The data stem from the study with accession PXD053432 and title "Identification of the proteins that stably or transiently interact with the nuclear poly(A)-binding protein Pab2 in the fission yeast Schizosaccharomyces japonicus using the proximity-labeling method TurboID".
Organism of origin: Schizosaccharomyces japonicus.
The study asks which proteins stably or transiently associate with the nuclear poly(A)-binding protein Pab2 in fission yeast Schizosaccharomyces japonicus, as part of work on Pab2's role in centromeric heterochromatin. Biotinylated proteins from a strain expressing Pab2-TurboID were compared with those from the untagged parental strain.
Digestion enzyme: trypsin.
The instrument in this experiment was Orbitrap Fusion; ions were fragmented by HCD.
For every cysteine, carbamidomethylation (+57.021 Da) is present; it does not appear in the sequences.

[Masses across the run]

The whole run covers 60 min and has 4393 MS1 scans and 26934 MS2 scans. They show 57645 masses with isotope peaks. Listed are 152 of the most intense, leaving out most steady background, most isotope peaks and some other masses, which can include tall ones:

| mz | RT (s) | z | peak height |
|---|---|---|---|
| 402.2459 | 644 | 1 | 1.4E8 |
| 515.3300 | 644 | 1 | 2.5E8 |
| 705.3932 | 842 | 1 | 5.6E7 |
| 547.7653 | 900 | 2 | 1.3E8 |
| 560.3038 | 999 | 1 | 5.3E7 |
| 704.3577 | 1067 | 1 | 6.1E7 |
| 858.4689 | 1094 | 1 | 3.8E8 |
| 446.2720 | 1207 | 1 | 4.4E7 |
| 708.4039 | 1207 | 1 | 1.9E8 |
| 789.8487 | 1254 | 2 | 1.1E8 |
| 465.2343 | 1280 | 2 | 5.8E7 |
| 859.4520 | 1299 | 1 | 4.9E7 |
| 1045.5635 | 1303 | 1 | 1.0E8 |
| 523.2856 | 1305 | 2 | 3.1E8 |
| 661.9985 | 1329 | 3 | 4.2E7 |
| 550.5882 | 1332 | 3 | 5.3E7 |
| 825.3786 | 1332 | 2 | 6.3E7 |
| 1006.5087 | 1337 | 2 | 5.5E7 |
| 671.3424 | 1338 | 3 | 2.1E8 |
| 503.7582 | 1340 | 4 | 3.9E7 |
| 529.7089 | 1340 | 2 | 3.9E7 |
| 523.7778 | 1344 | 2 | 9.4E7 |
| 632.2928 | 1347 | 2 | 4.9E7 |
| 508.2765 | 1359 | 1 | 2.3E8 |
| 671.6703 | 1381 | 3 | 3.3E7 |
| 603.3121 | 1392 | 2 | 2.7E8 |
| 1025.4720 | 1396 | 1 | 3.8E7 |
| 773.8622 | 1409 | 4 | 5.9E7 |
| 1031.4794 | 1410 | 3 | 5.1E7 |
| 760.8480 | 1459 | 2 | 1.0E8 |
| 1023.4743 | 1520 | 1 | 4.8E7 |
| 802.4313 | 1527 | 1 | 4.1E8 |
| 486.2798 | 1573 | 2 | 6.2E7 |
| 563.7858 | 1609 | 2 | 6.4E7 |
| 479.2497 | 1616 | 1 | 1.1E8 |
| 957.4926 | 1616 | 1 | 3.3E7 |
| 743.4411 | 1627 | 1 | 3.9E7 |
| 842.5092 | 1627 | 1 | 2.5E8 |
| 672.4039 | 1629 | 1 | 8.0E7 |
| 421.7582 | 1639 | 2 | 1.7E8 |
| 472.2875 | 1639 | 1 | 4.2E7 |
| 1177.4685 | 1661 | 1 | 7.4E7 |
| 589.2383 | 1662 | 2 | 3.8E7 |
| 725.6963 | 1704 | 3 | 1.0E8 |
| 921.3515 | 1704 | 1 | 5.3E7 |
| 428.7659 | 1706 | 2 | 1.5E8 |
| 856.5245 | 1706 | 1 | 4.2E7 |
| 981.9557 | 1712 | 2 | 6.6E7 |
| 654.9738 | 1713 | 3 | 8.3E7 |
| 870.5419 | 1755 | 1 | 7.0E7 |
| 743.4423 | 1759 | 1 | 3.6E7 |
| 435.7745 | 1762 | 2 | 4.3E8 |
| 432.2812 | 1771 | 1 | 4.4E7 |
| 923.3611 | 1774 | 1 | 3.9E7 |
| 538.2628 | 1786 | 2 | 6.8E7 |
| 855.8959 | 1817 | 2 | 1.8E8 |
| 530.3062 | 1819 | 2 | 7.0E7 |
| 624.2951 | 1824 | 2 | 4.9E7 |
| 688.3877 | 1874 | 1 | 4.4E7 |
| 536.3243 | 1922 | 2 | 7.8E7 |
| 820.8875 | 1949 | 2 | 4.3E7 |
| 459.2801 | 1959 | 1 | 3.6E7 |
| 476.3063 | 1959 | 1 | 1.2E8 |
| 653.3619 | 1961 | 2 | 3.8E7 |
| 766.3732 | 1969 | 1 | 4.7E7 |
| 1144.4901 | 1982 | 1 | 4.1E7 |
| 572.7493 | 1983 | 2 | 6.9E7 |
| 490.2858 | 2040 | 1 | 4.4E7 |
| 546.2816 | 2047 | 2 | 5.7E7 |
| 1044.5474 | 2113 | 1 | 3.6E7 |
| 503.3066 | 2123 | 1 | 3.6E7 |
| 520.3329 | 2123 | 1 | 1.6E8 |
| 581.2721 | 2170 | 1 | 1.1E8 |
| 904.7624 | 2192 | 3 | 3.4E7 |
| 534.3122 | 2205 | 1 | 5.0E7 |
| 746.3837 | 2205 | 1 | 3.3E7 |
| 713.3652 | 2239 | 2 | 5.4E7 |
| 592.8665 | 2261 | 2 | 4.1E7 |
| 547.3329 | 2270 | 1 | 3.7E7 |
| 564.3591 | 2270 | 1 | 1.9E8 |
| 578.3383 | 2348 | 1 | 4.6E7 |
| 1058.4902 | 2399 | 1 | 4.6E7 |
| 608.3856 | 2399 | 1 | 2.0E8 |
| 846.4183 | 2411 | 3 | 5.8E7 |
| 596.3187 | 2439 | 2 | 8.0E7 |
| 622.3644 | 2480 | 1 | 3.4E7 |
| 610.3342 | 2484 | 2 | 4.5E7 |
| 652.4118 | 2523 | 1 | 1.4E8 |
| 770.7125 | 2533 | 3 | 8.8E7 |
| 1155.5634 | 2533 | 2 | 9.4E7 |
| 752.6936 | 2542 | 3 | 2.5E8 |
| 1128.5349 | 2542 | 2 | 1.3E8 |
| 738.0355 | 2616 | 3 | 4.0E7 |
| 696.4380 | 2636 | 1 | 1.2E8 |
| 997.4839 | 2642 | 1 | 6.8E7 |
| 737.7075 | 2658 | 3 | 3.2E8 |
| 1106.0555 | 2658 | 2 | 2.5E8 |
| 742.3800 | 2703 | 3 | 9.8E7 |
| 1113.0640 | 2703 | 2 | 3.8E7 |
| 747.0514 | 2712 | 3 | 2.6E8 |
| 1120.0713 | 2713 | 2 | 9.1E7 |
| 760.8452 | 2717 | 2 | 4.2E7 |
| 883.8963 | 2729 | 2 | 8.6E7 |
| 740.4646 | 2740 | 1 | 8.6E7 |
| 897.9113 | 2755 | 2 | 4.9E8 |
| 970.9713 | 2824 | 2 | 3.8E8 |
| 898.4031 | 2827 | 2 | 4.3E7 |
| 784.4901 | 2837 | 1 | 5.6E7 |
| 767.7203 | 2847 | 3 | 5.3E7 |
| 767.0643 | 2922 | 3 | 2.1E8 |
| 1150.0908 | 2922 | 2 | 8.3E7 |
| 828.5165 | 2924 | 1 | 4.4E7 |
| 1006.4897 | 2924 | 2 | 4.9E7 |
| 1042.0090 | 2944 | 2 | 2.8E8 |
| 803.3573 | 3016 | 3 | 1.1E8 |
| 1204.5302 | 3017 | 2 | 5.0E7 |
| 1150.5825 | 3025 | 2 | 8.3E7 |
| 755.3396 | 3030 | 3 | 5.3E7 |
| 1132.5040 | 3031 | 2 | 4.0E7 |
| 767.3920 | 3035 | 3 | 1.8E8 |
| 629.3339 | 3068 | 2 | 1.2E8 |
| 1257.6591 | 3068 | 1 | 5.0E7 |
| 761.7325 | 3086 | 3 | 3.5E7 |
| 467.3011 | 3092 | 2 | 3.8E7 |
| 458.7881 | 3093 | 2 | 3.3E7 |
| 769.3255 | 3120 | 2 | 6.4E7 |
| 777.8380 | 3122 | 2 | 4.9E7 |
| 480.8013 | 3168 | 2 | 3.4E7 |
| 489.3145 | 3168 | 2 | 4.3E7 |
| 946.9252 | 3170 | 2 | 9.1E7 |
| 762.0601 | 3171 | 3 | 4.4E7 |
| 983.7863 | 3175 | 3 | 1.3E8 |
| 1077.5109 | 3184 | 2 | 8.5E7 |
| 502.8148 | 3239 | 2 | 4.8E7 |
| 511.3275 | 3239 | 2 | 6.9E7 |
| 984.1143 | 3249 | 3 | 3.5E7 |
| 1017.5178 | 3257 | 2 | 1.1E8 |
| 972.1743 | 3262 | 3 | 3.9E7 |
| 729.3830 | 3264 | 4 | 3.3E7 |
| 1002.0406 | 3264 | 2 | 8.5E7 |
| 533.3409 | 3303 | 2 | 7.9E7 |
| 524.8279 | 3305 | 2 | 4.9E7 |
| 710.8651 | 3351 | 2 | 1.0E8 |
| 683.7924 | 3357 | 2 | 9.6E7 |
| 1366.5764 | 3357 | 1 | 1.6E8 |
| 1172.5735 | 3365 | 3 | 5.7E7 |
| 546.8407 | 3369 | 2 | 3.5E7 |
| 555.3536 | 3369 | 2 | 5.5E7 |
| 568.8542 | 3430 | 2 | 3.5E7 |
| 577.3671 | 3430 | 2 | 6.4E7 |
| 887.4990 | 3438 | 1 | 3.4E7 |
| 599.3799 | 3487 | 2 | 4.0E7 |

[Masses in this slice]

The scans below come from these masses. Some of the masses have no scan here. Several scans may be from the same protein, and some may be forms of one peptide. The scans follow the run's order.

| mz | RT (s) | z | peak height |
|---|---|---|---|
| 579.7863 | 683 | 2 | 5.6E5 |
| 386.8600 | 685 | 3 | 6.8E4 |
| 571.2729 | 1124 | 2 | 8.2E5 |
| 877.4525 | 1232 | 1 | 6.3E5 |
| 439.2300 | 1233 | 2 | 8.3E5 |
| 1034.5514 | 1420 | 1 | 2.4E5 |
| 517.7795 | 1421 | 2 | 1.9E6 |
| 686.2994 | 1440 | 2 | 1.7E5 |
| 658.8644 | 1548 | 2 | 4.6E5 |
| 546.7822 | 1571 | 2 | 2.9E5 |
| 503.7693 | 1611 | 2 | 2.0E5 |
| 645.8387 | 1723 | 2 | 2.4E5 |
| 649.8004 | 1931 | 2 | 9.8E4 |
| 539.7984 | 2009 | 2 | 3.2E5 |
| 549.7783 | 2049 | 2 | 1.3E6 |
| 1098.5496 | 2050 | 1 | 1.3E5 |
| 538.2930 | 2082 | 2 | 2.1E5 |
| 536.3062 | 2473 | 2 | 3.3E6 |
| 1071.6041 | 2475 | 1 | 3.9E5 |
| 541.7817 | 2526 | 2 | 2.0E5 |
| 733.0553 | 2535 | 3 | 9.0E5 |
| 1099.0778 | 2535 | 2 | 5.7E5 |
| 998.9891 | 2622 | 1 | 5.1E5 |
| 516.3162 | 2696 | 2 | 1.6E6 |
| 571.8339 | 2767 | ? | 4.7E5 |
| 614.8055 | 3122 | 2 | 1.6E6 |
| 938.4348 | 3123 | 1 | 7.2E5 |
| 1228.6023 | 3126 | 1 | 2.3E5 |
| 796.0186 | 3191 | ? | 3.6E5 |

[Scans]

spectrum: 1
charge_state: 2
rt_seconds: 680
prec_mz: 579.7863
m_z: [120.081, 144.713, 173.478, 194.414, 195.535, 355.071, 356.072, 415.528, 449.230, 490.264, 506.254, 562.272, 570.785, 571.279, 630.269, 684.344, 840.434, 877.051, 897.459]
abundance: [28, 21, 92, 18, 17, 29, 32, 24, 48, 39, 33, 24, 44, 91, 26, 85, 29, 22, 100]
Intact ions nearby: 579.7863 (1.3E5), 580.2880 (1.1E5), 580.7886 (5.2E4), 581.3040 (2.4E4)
Best hit: FNGGVGHSAQGK, probability 0.90
From: 60S ribosomal protein L17 (rpl17b, B6JX14)
Ion assignments: F immonium 120.08, y10 2+ 449.23, y5 490.26, y11 2+ 506.25, parent-H2O 2+ 570.79, parent-NH3 2+ 571.28, y7 684.34, y9 840.43, y10 897.46

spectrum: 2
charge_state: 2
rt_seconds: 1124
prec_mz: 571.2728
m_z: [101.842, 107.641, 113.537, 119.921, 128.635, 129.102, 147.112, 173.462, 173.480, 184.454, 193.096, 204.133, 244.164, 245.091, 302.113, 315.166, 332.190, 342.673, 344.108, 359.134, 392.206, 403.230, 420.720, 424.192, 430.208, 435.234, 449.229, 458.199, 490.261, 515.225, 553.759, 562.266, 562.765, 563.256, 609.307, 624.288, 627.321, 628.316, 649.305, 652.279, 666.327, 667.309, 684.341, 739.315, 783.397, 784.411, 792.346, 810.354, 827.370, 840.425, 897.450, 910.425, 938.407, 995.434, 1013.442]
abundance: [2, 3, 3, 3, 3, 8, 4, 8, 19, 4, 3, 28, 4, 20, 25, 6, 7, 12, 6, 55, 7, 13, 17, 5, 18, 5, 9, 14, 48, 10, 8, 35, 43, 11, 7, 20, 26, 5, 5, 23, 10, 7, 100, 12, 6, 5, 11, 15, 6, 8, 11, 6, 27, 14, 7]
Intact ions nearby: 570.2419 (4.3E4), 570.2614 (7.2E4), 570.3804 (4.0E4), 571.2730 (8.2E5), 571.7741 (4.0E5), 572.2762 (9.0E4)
Relative to scan 1, the neutral mass is about 17.03 Da lighter. Recurring here: that scan's y5, y7, y9, y10 and y10 2+.
Best hit: FN(-17.03)GGVGHSAQGK, probability 0.75
From: 60S ribosomal protein L17 (rpl17b, B6JX14), if the peptide is right
Ion assignments: y1-H2O 129.10, y1 147.11, y2 204.13, b2 245.09, b3 302.11, y3-NH3 315.17, y3 332.19, y7 2+ 342.67, b4 359.13, y8 2+ 392.21, y4 403.23, y9 2+ 420.72, HSAQ internal 424.19, a5 430.21, y10 2+ 449.23, b5 458.20, y5 490.26, b6 515.23, parent-H2O 2+ 562.27, parent-NH3 2+ 562.77, y6-H2O 609.31, a7 624.29, y6 627.32, b7 652.28, y7-H2O 666.33, y7-NH3 667.31, y7 684.34, b8 739.32, y8 783.40, b9-H2O 792.35, b9 810.35, y9 840.43, y10 897.45, b10 938.41, b11 995.43

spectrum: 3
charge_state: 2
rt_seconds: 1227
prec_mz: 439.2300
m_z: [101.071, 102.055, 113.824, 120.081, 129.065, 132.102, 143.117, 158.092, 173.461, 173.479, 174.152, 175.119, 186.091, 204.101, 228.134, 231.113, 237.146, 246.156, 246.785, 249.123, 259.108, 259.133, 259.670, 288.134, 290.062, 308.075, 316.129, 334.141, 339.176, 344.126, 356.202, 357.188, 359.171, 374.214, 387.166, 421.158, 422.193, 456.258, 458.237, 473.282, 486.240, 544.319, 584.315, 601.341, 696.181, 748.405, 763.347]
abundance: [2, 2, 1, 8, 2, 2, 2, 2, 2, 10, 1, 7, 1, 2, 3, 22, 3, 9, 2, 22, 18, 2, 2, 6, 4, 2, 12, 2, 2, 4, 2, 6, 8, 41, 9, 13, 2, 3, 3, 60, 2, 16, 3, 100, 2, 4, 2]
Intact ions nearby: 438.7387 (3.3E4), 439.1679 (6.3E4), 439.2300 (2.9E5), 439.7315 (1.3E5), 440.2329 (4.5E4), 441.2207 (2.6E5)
Best hit: EFGAVQAR, probability 0.99
From: 60S ribosomal protein L17 (rpl17b, B6JX14)
Ion assignments: Q immonium 101.07, a1 102.06, F immonium 120.08, GA internal 129.07, y1-NH3 158.09, y1 175.12, VQ internal 228.13, y4 2+ 237.15, y2 246.16, a2 249.12, b2-H2O 259.11, b3-H2O 316.13, b3 334.14, y3-H2O 356.20, y3-NH3 357.19, y3 374.21, b4-H2O 387.17, y4-NH3 456.26, y4 473.28, y5 544.32, y6-NH3 584.32, y6 601.34, y7 748.41

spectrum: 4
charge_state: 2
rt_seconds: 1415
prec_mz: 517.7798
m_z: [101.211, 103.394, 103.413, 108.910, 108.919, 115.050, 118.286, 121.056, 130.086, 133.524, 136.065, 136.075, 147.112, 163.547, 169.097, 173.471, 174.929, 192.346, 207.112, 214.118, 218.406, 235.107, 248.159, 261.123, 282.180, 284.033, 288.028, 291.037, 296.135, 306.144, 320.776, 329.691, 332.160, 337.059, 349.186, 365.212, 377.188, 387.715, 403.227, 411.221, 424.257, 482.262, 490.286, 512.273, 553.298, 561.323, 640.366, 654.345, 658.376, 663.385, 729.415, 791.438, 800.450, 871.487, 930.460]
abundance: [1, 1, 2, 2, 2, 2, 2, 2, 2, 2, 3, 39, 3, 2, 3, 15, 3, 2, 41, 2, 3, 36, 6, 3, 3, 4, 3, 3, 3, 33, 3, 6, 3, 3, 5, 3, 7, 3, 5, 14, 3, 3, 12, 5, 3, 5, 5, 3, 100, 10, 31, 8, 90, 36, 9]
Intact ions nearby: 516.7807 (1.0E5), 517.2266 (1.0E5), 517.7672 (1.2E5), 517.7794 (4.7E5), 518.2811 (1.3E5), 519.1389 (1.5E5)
Best hit: YAAAPALETK, probability 0.99
From: 60S ribosomal protein L17 (rpl17b, B6JX14)
Ion assignments: y1-NH3 130.09, Y immonium 136.08, y1 147.11, AP internal 169.10, a2 207.11, AAA internal 214.12, b2 235.11, y2 248.16, PAL internal 282.18, b3 306.14, y6 2+ 329.69, y7 2+ 365.21, PALE internal 411.22, y4 490.29, PALET internal 512.27, y5 561.32, y6-H2O 640.37, y6 658.38, y7 729.42, y8 800.45, y9 871.49

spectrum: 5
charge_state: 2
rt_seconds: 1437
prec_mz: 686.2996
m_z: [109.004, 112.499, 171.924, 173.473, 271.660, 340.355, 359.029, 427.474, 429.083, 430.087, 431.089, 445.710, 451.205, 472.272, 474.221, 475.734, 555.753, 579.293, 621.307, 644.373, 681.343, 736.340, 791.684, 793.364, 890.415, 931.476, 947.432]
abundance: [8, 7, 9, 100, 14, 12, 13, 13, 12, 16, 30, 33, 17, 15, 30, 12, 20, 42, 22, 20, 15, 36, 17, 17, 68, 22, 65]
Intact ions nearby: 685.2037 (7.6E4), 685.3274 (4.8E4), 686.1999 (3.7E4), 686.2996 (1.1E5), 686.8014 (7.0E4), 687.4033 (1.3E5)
Best hit: SSSYGPGN(+0.98)GQNFR, probability 0.95
From: RNA helicase (sum3, B6JWK9)
Ion assignments: y8 2+ 445.71, y9 2+ 474.22, y10 2+ 555.75, y5 621.31, y6 736.34, y7 793.36, y8 890.42, y9 947.43

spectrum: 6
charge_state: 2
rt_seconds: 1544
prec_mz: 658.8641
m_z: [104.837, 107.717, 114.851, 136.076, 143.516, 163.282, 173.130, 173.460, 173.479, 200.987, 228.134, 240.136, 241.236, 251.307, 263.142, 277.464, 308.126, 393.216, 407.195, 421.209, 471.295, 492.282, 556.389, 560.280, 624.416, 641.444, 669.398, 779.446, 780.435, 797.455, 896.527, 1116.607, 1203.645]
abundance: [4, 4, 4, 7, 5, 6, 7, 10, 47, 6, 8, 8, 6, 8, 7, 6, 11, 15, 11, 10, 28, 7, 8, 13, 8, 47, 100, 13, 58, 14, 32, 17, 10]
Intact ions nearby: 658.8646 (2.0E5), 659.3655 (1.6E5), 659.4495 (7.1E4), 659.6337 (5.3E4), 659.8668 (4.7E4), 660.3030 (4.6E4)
Best hit: LSGYVQPTPVQK, probability 0.99
From: RNA helicase (sum3, B6JWK9)
Ion assignments: Y immonium 136.08, a2 173.13, VQ internal 228.13, b3-H2O 240.14, YV internal 263.14, SGY internal 308.13, a4 393.22, SGYV internal 407.20, b4 421.21, y4 471.30, y6 669.40, y7-H2O 779.45, y7-NH3 780.44, y7 797.46, y8 896.53, y10 1116.61, y11 1203.65

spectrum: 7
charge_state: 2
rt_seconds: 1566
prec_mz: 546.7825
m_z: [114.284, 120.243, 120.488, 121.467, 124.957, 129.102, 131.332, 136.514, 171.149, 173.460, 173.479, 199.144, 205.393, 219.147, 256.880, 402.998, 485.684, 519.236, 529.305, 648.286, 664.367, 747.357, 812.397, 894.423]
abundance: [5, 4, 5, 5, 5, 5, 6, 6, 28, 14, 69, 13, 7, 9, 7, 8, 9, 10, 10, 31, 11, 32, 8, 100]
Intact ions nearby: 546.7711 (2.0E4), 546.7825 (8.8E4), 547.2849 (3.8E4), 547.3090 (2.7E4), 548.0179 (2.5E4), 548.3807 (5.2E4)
Best hit: VVFVEDQEK, probability 0.99
From: RNA helicase (sum3, B6JWK9)
Ion assignments: y1-H2O 129.10, a2 171.15, b2 199.14, y4 519.24, y5 648.29, y6 747.36, y7 894.42

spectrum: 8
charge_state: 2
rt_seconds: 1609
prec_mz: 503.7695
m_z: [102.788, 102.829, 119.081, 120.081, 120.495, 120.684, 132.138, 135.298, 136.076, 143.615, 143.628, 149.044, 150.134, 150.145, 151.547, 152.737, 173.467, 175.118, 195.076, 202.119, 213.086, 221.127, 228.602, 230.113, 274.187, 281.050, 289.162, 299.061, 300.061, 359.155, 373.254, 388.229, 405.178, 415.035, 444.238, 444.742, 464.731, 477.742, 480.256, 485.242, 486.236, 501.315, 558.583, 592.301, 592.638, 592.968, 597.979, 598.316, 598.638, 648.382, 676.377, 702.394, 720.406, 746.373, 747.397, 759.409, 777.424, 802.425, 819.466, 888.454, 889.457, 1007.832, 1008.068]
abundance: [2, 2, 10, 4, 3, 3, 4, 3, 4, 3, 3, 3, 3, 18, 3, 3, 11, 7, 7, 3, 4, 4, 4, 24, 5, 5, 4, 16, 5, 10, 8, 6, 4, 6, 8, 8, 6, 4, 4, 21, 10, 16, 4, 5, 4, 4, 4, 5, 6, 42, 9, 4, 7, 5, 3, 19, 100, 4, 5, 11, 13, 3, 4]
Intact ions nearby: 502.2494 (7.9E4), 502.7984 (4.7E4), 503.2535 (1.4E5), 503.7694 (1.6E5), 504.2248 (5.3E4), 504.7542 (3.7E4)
Best hit: TQEFQVVR, probability 0.99
From: Phenylalanine--tRNA ligase beta subunit (frs1, B6K1U5)
Ion assignments: F immonium 120.08, y1 175.12, a2 202.12, b2-NH3 213.09, b2 230.11, y2 274.19, b3 359.16, y3 373.25, QEF internal 405.18, y7-H2O 2+ 444.24, y7-H2O 2+ M+1 444.74, y4 501.32, y5 648.38, y6-H2O 759.41, y6 777.42, y7-NH3 888.45

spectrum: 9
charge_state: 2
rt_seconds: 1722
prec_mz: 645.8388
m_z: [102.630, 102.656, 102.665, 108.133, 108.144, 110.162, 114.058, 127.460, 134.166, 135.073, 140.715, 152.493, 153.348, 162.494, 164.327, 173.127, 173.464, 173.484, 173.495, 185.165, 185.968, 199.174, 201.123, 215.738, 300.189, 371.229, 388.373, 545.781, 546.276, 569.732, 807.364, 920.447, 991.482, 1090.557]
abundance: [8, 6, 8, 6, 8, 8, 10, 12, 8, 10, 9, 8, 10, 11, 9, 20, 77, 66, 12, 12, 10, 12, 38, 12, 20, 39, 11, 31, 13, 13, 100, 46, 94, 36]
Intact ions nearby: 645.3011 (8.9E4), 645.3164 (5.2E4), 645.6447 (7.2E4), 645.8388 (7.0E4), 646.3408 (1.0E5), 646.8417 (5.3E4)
Best hit: SLVAIGTHDYSK, probability 0.90
From: Phenylalanine--tRNA ligase beta subunit (frs1, B6K1U5)
Ion assignments: a2 173.13, b2 201.12, b3 300.19, b4 371.23, y10 2+ 545.78, y7 807.36, y8 920.45, y9 991.48, y10 1090.56

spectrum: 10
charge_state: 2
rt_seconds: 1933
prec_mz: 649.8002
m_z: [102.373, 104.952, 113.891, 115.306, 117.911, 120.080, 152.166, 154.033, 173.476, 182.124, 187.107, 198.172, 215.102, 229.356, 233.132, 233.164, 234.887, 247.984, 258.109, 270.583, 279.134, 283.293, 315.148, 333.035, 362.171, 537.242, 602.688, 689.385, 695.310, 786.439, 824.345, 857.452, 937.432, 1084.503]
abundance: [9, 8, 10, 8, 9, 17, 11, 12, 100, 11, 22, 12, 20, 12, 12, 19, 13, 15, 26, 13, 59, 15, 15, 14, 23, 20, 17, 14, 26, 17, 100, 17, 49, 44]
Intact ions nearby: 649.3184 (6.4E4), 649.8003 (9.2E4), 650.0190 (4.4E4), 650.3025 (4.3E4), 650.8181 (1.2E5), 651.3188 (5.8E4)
Best hit: DVFIECTATDK, probability 0.90
From: Phenylalanine--tRNA ligase beta subunit (frs1, B6K1U5)
Ion assignments: F immonium 120.08, a2 187.11, b2 215.10, b3 362.17, y6 695.31, y7 824.35, y8 937.43, y9 1084.50

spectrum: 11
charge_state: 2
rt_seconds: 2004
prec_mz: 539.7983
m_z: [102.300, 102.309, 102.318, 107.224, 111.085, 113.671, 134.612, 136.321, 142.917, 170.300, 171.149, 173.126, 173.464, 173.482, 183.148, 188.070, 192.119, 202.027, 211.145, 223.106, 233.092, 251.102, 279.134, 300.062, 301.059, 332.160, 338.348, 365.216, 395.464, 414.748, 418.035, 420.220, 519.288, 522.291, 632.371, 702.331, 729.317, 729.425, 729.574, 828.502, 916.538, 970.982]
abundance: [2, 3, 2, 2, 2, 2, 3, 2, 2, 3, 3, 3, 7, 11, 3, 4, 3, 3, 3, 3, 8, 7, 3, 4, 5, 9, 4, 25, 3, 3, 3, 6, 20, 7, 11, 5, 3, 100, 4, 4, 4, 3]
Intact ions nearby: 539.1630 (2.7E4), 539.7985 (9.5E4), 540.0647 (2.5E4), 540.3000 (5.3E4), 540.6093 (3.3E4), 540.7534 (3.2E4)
Best hit: YSVPIVTSGR, probability 0.99
From: RNA helicase (sum3, B6JWK9)
Ion assignments: PI-CO internal 183.15, PI internal 211.15, a2 223.11, b2-H2O 233.09, b2 251.10, b3-H2O 332.16, y7 2+ 365.22, y8 2+ 414.75, y4 420.22, y5 519.29, y6 632.37, y7 729.43

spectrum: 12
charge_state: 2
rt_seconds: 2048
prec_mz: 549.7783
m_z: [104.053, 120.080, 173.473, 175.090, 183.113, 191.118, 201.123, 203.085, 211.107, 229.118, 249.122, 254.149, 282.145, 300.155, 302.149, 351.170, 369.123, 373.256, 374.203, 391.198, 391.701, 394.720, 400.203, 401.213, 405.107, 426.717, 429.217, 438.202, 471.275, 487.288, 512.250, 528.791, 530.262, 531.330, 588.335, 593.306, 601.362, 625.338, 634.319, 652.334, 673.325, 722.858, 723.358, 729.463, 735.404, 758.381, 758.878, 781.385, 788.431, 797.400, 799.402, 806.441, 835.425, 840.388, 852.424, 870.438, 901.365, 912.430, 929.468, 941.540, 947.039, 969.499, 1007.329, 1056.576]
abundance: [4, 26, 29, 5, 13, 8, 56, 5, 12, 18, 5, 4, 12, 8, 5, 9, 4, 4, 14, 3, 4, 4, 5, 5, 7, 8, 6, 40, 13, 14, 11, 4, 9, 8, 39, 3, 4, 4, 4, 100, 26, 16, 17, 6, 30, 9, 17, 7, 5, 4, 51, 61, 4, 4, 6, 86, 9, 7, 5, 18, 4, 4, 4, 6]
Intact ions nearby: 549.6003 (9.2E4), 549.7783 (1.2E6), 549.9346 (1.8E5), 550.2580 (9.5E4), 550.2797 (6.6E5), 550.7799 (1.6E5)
Best hit: EVAFTLSGM(+15.99)K, probability 0.99
From: 60S ribosomal protein L17 (rpl17b, B6JX14)
Ion assignments: M immonium 104.05, F immonium 120.08, a2 201.12, b2-H2O 211.11, b2 229.12, FT internal 249.12, b3-H2O 282.15, b3 300.16, y3 351.17, y4-CH4SO 374.20, y7-H2O 2+ 391.20, y7 2+ 400.20, y8-H2O 2+ 426.72, b4-H2O 429.22, y4 438.20, y5-CH4SO 487.29, b5-H2O 530.26, y6-CH4SO 588.34, y6-H2O 634.32, y6 652.33, y7-CH4SO 735.40, y7-H2O 781.39, y7 799.40, y8-CH4SO 806.44, y8-H2O 852.42, y8 870.44, y9 969.50
Probable co-eluting peptide: MAVCEDPDKLDVVR [z=3] - b2 203.09, y3 373.26, y5 601.36, y6 729.46, y8 941.54

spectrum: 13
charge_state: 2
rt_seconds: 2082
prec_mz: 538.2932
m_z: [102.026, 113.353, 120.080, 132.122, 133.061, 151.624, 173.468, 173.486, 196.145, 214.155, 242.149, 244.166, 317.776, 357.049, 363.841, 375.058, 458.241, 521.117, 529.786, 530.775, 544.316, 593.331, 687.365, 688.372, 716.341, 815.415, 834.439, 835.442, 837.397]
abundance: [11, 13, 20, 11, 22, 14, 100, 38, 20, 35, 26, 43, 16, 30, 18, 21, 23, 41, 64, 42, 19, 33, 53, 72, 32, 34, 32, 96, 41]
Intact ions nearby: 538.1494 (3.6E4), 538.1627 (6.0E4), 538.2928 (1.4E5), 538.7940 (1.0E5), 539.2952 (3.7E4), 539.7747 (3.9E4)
Best hit: QLFGSAEVPK, probability 0.90
From: RNA helicase (sum3, B6JWK9)
Ion assignments: F immonium 120.08, a2 214.16, b2 242.15, y2 244.17, parent-NH3 2+ 529.79, y7 687.37, y8 834.44

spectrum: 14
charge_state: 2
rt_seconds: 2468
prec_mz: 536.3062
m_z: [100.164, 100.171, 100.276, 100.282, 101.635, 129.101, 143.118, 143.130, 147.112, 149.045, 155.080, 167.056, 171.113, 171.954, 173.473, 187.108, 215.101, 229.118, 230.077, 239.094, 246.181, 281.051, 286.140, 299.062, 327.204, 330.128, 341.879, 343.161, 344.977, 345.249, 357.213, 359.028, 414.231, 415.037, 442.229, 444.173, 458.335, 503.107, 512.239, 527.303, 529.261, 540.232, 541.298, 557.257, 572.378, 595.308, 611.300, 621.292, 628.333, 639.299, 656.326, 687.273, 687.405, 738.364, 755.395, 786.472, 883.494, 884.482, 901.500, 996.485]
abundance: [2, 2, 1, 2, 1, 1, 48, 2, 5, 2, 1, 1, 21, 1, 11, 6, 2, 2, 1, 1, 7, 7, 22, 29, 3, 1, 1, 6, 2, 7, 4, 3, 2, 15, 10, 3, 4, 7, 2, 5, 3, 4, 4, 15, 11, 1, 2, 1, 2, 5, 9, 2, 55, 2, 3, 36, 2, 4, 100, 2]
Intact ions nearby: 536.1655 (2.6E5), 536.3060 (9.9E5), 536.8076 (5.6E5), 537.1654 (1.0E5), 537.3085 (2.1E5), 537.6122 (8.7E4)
Best hit: GLDVDNLVVK, probability 0.99
From: 60S ribosomal protein L17 (rpl17b, B6JX14)
Ion assignments: y1-H2O 129.10, a2 143.12, y1 147.11, b2 171.11, DV-CO internal 187.11, DV internal 215.10, LD internal 229.12, DN internal 230.08, y2 246.18, b3 286.14, NLV internal 327.20, DVD internal 330.13, DNL internal 343.16, y3 345.25, VDNL internal 442.23, DVDN internal 444.17, y4 458.34, parent-H2O 2+ 527.30, y5 572.38, y6 687.41, y7 786.47, y8-H2O 883.49, y8-NH3 884.48, y8 901.50

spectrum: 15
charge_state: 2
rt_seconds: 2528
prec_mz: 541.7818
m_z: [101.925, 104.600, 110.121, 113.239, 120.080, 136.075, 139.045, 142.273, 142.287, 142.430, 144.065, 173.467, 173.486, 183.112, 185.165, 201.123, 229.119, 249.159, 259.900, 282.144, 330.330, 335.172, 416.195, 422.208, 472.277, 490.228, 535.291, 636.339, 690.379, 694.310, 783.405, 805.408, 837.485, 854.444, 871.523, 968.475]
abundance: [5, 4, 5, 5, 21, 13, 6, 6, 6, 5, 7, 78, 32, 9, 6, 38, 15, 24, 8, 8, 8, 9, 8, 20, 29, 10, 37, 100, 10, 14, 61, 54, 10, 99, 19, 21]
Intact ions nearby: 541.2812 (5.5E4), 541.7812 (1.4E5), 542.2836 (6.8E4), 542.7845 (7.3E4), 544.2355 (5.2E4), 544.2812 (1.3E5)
Against scan 12, the neutral mass is about 15.99 Da lighter. Shared peaks include that scan's b2. Shifted by that mass: that scan's y3 to 335.17, y4 to 422.21, y6 to 636.34, y7 to 783.41, y8 to 854.44.
Best hit: EVAFTLSGMK, probability 0.99
From: 60S ribosomal protein L17 (rpl17b, B6JX14)
Ion assignments: F immonium 120.08, a2 201.12, b2 229.12, b3-H2O 282.14, y3 335.17, y4 422.21, y5 535.29, y6 636.34, y7 783.41, b8 805.41, y8 854.44

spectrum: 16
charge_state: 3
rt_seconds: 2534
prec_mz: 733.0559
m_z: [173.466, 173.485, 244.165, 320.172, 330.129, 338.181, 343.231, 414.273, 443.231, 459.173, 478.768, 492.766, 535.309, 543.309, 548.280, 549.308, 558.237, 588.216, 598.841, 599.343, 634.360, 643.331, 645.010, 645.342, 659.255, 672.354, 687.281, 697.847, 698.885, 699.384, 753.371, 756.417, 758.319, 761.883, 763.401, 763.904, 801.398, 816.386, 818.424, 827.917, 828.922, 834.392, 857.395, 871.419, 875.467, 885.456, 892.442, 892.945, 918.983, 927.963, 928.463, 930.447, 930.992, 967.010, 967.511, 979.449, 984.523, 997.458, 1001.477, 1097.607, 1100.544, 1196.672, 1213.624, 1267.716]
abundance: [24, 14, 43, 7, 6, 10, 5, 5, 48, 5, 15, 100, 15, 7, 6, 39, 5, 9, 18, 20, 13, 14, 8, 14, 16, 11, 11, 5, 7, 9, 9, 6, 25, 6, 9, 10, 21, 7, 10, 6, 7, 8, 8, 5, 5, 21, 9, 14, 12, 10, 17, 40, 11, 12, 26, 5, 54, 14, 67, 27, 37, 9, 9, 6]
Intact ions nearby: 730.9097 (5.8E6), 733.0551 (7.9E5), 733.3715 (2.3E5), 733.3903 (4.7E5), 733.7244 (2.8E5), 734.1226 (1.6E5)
Best hit: LSHPAHIEVIVAEEEEAVPK, probability 0.99
From: 60S ribosomal protein L17 (rpl17b, B6JX14)
Ion assignments: y2 244.17, b3-H2O 320.17, AEE internal 330.13, b3 338.18, y3 343.23, y4 414.27, b8 2+ 443.23, AEEE internal 459.17, b9 2+ 492.77, y5 543.31, PAHIE internal 548.28, b10 2+ 549.31, b11 2+ 598.84, b11 2+ M+1 599.34, b12 2+ 634.36, b6 643.33, y6 672.35, b13 2+ 698.89, b13 2+ M+1 699.38, b7 756.42, b14 2+ 763.40, b14 2+ M+1 763.90, y7 801.40, b15 2+ 827.92, b8 885.46, b16 2+ 892.44, b16 2+ M+1 892.95, b17 2+ 927.96, b17 2+ M+1 928.46, y8 930.45, b9 984.52, y9 1001.48, b10 1097.61, y10 1100.54, b11 1196.67, y11 1213.62, b12 1267.72

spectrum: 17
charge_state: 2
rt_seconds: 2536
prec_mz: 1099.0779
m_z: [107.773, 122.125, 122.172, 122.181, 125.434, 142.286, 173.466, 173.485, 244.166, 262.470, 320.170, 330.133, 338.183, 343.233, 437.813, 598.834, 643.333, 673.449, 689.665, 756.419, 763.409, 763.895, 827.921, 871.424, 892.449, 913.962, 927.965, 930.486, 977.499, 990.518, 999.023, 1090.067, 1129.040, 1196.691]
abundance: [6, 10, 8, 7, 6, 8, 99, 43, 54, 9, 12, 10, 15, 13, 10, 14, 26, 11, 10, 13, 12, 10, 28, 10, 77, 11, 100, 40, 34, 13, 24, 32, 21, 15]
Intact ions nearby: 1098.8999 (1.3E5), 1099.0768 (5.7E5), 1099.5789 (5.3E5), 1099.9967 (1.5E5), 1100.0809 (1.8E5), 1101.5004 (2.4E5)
The same neutral mass as scan 16, at another charge and at about the same time. The peaks in common include scan 16's b7, b11, b14 2+, b15 2+, b16 2+, b17 2+, y2 and y3.
Best hit: LSHPAHIEVIVAEEEEAVPK, probability 0.99
From: 60S ribosomal protein L17 (rpl17b, B6JX14)
Ion assignments: y2 244.17, b3-H2O 320.17, b3 338.18, y3 343.23, b6 643.33, b7 756.42, b14 2+ 763.41, b15 2+ 827.92, b16 2+ 892.45, b17 2+ 927.97, y17 2+ 930.49, b18 2+ 977.50, y18-NH3 2+ 990.52, y18 2+ 999.02, parent-H2O 2+ 1090.07, b11 1196.69

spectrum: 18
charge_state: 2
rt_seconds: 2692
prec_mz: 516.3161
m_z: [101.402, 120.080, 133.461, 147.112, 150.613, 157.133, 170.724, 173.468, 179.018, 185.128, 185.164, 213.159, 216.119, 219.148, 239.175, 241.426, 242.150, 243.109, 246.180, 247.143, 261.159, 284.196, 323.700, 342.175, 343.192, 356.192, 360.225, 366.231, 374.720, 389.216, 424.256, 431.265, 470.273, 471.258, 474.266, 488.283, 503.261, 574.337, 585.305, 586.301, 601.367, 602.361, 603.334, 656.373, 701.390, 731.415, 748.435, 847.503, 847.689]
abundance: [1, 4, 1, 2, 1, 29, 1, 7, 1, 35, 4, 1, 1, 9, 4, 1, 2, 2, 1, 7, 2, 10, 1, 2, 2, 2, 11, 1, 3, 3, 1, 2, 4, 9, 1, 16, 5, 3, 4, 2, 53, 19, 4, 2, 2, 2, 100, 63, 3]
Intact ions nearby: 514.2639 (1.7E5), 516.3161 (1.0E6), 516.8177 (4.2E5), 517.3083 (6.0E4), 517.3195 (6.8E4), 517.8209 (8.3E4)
Best hit: ALVFLQNVK, probability 0.99
From: 60S ribosomal protein L17 (rpl17b, B6JX14)
Ion assignments: F immonium 120.08, y1 147.11, a2 157.13, b2 185.13, LV-CO internal 185.16, LV internal 213.16, VF-CO internal 219.15, LQ internal 242.15, QN internal 243.11, y2 246.18, VF internal 247.14, FL internal 261.16, b3 284.20, QNV internal 342.18, LQN internal 356.19, y3 360.23, y6 2+ 374.72, FLQ internal 389.22, y7 2+ 424.26, b4 431.27, y4-H2O 470.27, y4-NH3 471.26, y4 488.28, FLQN internal 503.26, y5 601.37, y6-NH3 731.42, y6 748.44, y7 847.50

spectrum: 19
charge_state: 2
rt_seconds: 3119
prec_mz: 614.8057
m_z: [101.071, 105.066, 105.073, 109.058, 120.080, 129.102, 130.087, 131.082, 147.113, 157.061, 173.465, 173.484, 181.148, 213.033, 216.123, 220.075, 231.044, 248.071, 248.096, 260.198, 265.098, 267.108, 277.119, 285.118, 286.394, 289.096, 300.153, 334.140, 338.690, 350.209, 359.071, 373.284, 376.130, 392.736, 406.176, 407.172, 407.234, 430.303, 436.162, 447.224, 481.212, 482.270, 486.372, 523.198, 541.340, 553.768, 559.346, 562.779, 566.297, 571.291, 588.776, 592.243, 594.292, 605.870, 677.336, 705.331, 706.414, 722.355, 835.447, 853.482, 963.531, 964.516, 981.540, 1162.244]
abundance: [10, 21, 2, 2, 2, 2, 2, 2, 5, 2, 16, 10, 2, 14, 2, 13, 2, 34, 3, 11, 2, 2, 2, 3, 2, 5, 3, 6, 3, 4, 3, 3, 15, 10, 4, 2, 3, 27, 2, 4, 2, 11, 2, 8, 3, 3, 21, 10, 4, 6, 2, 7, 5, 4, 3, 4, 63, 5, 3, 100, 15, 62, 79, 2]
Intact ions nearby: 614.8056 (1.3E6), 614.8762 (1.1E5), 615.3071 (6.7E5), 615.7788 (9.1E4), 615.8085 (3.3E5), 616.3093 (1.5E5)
Best hit: SCQFFEGLLK, probability 0.99
From: 60S ribosomal protein L17 (rpl17b, B6JX14)
Ion assignments: Q immonium 101.07, F immonium 120.08, y1-H2O 129.10, y1-NH3 130.09, y1 147.11, a2 220.08, b2 248.07, y2 260.20, FE internal 277.12, CQ internal 289.10, FEG internal 334.14, y3 373.28, b3 376.13, y4 430.30, FEGL internal 447.22, FFEG internal 481.21, y8-H2O 2+ 482.27, b4 523.20, y5-H2O 541.34, y5 559.35, y9-NH3 2+ 562.78, y9 2+ 571.29, y6 706.41, y7 853.48, y8-H2O 963.53, y8-NH3 964.52, y8 981.54

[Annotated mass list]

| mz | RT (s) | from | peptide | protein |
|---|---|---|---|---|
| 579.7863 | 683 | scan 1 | FNGGVGHSAQGK | rpl17b |
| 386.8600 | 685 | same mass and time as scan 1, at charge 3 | FNGGVGHSAQGK | rpl17b |
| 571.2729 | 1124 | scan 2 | FN(-17.03)GGVGHSAQGK (uncertain) | rpl17b, if the peptide is right |
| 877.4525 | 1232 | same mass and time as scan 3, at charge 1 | EFGAVQAR | rpl17b |
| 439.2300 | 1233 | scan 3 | EFGAVQAR | rpl17b |
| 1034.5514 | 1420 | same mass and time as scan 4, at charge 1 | YAAAPALETK | rpl17b |
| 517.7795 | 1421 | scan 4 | YAAAPALETK | rpl17b |
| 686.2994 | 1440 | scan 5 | SSSYGPGN(+0.98)GQNFR | sum3 |
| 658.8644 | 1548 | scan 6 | LSGYVQPTPVQK | sum3 |
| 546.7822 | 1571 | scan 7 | VVFVEDQEK | sum3 |
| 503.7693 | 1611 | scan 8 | TQEFQVVR | frs1 |
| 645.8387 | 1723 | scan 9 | SLVAIGTHDYSK | frs1 |
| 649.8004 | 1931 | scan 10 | DVFIECTATDK | frs1 |
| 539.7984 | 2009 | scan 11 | YSVPIVTSGR | sum3 |
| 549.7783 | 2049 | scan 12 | EVAFTLSGM(+15.99)K | rpl17b |
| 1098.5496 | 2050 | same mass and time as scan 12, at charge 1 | EVAFTLSGM(+15.99)K | rpl17b |
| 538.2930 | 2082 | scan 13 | QLFGSAEVPK | sum3 |
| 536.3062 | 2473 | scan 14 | GLDVDNLVVK | rpl17b |
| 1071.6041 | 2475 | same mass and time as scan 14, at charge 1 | GLDVDNLVVK | rpl17b |
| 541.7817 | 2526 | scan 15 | EVAFTLSGMK | rpl17b |
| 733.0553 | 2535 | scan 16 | LSHPAHIEVIVAEEEEAVPK | rpl17b |
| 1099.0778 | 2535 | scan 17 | LSHPAHIEVIVAEEEEAVPK | rpl17b |
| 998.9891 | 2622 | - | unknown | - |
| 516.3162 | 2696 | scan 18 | ALVFLQNVK | rpl17b |
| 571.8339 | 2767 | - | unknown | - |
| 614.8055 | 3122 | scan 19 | SCQFFEGLLK | rpl17b |
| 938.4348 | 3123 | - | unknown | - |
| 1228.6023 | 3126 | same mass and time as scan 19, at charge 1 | SCQFFEGLLK | rpl17b |
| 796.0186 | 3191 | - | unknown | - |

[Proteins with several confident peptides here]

- Scans 1, 3, 4, 12, 14, 15, 16, 17, 18 and 19: 8 peptides of 60S ribosomal protein L17 (rpl17b, B6JX14). These scans cover residues 4-13, 31-40, 44-52, 63-82, 87-96, 106-115 and 140-159 of its 186 residues. Scan 2 may belong here too.
- Scans 5, 6, 7, 11 and 13: 5 peptides of RNA helicase (sum3, B6JWK9). These scans cover residues 90-102, 127-136, 179-200 and 401-409 of its 626 residues.
- Scans 8, 9 and 10: 3 peptides of Phenylalanine--tRNA ligase beta subunit (frs1, B6K1U5). These scans cover residues 142-153, 237-247 and 433-440 of its 589 residues.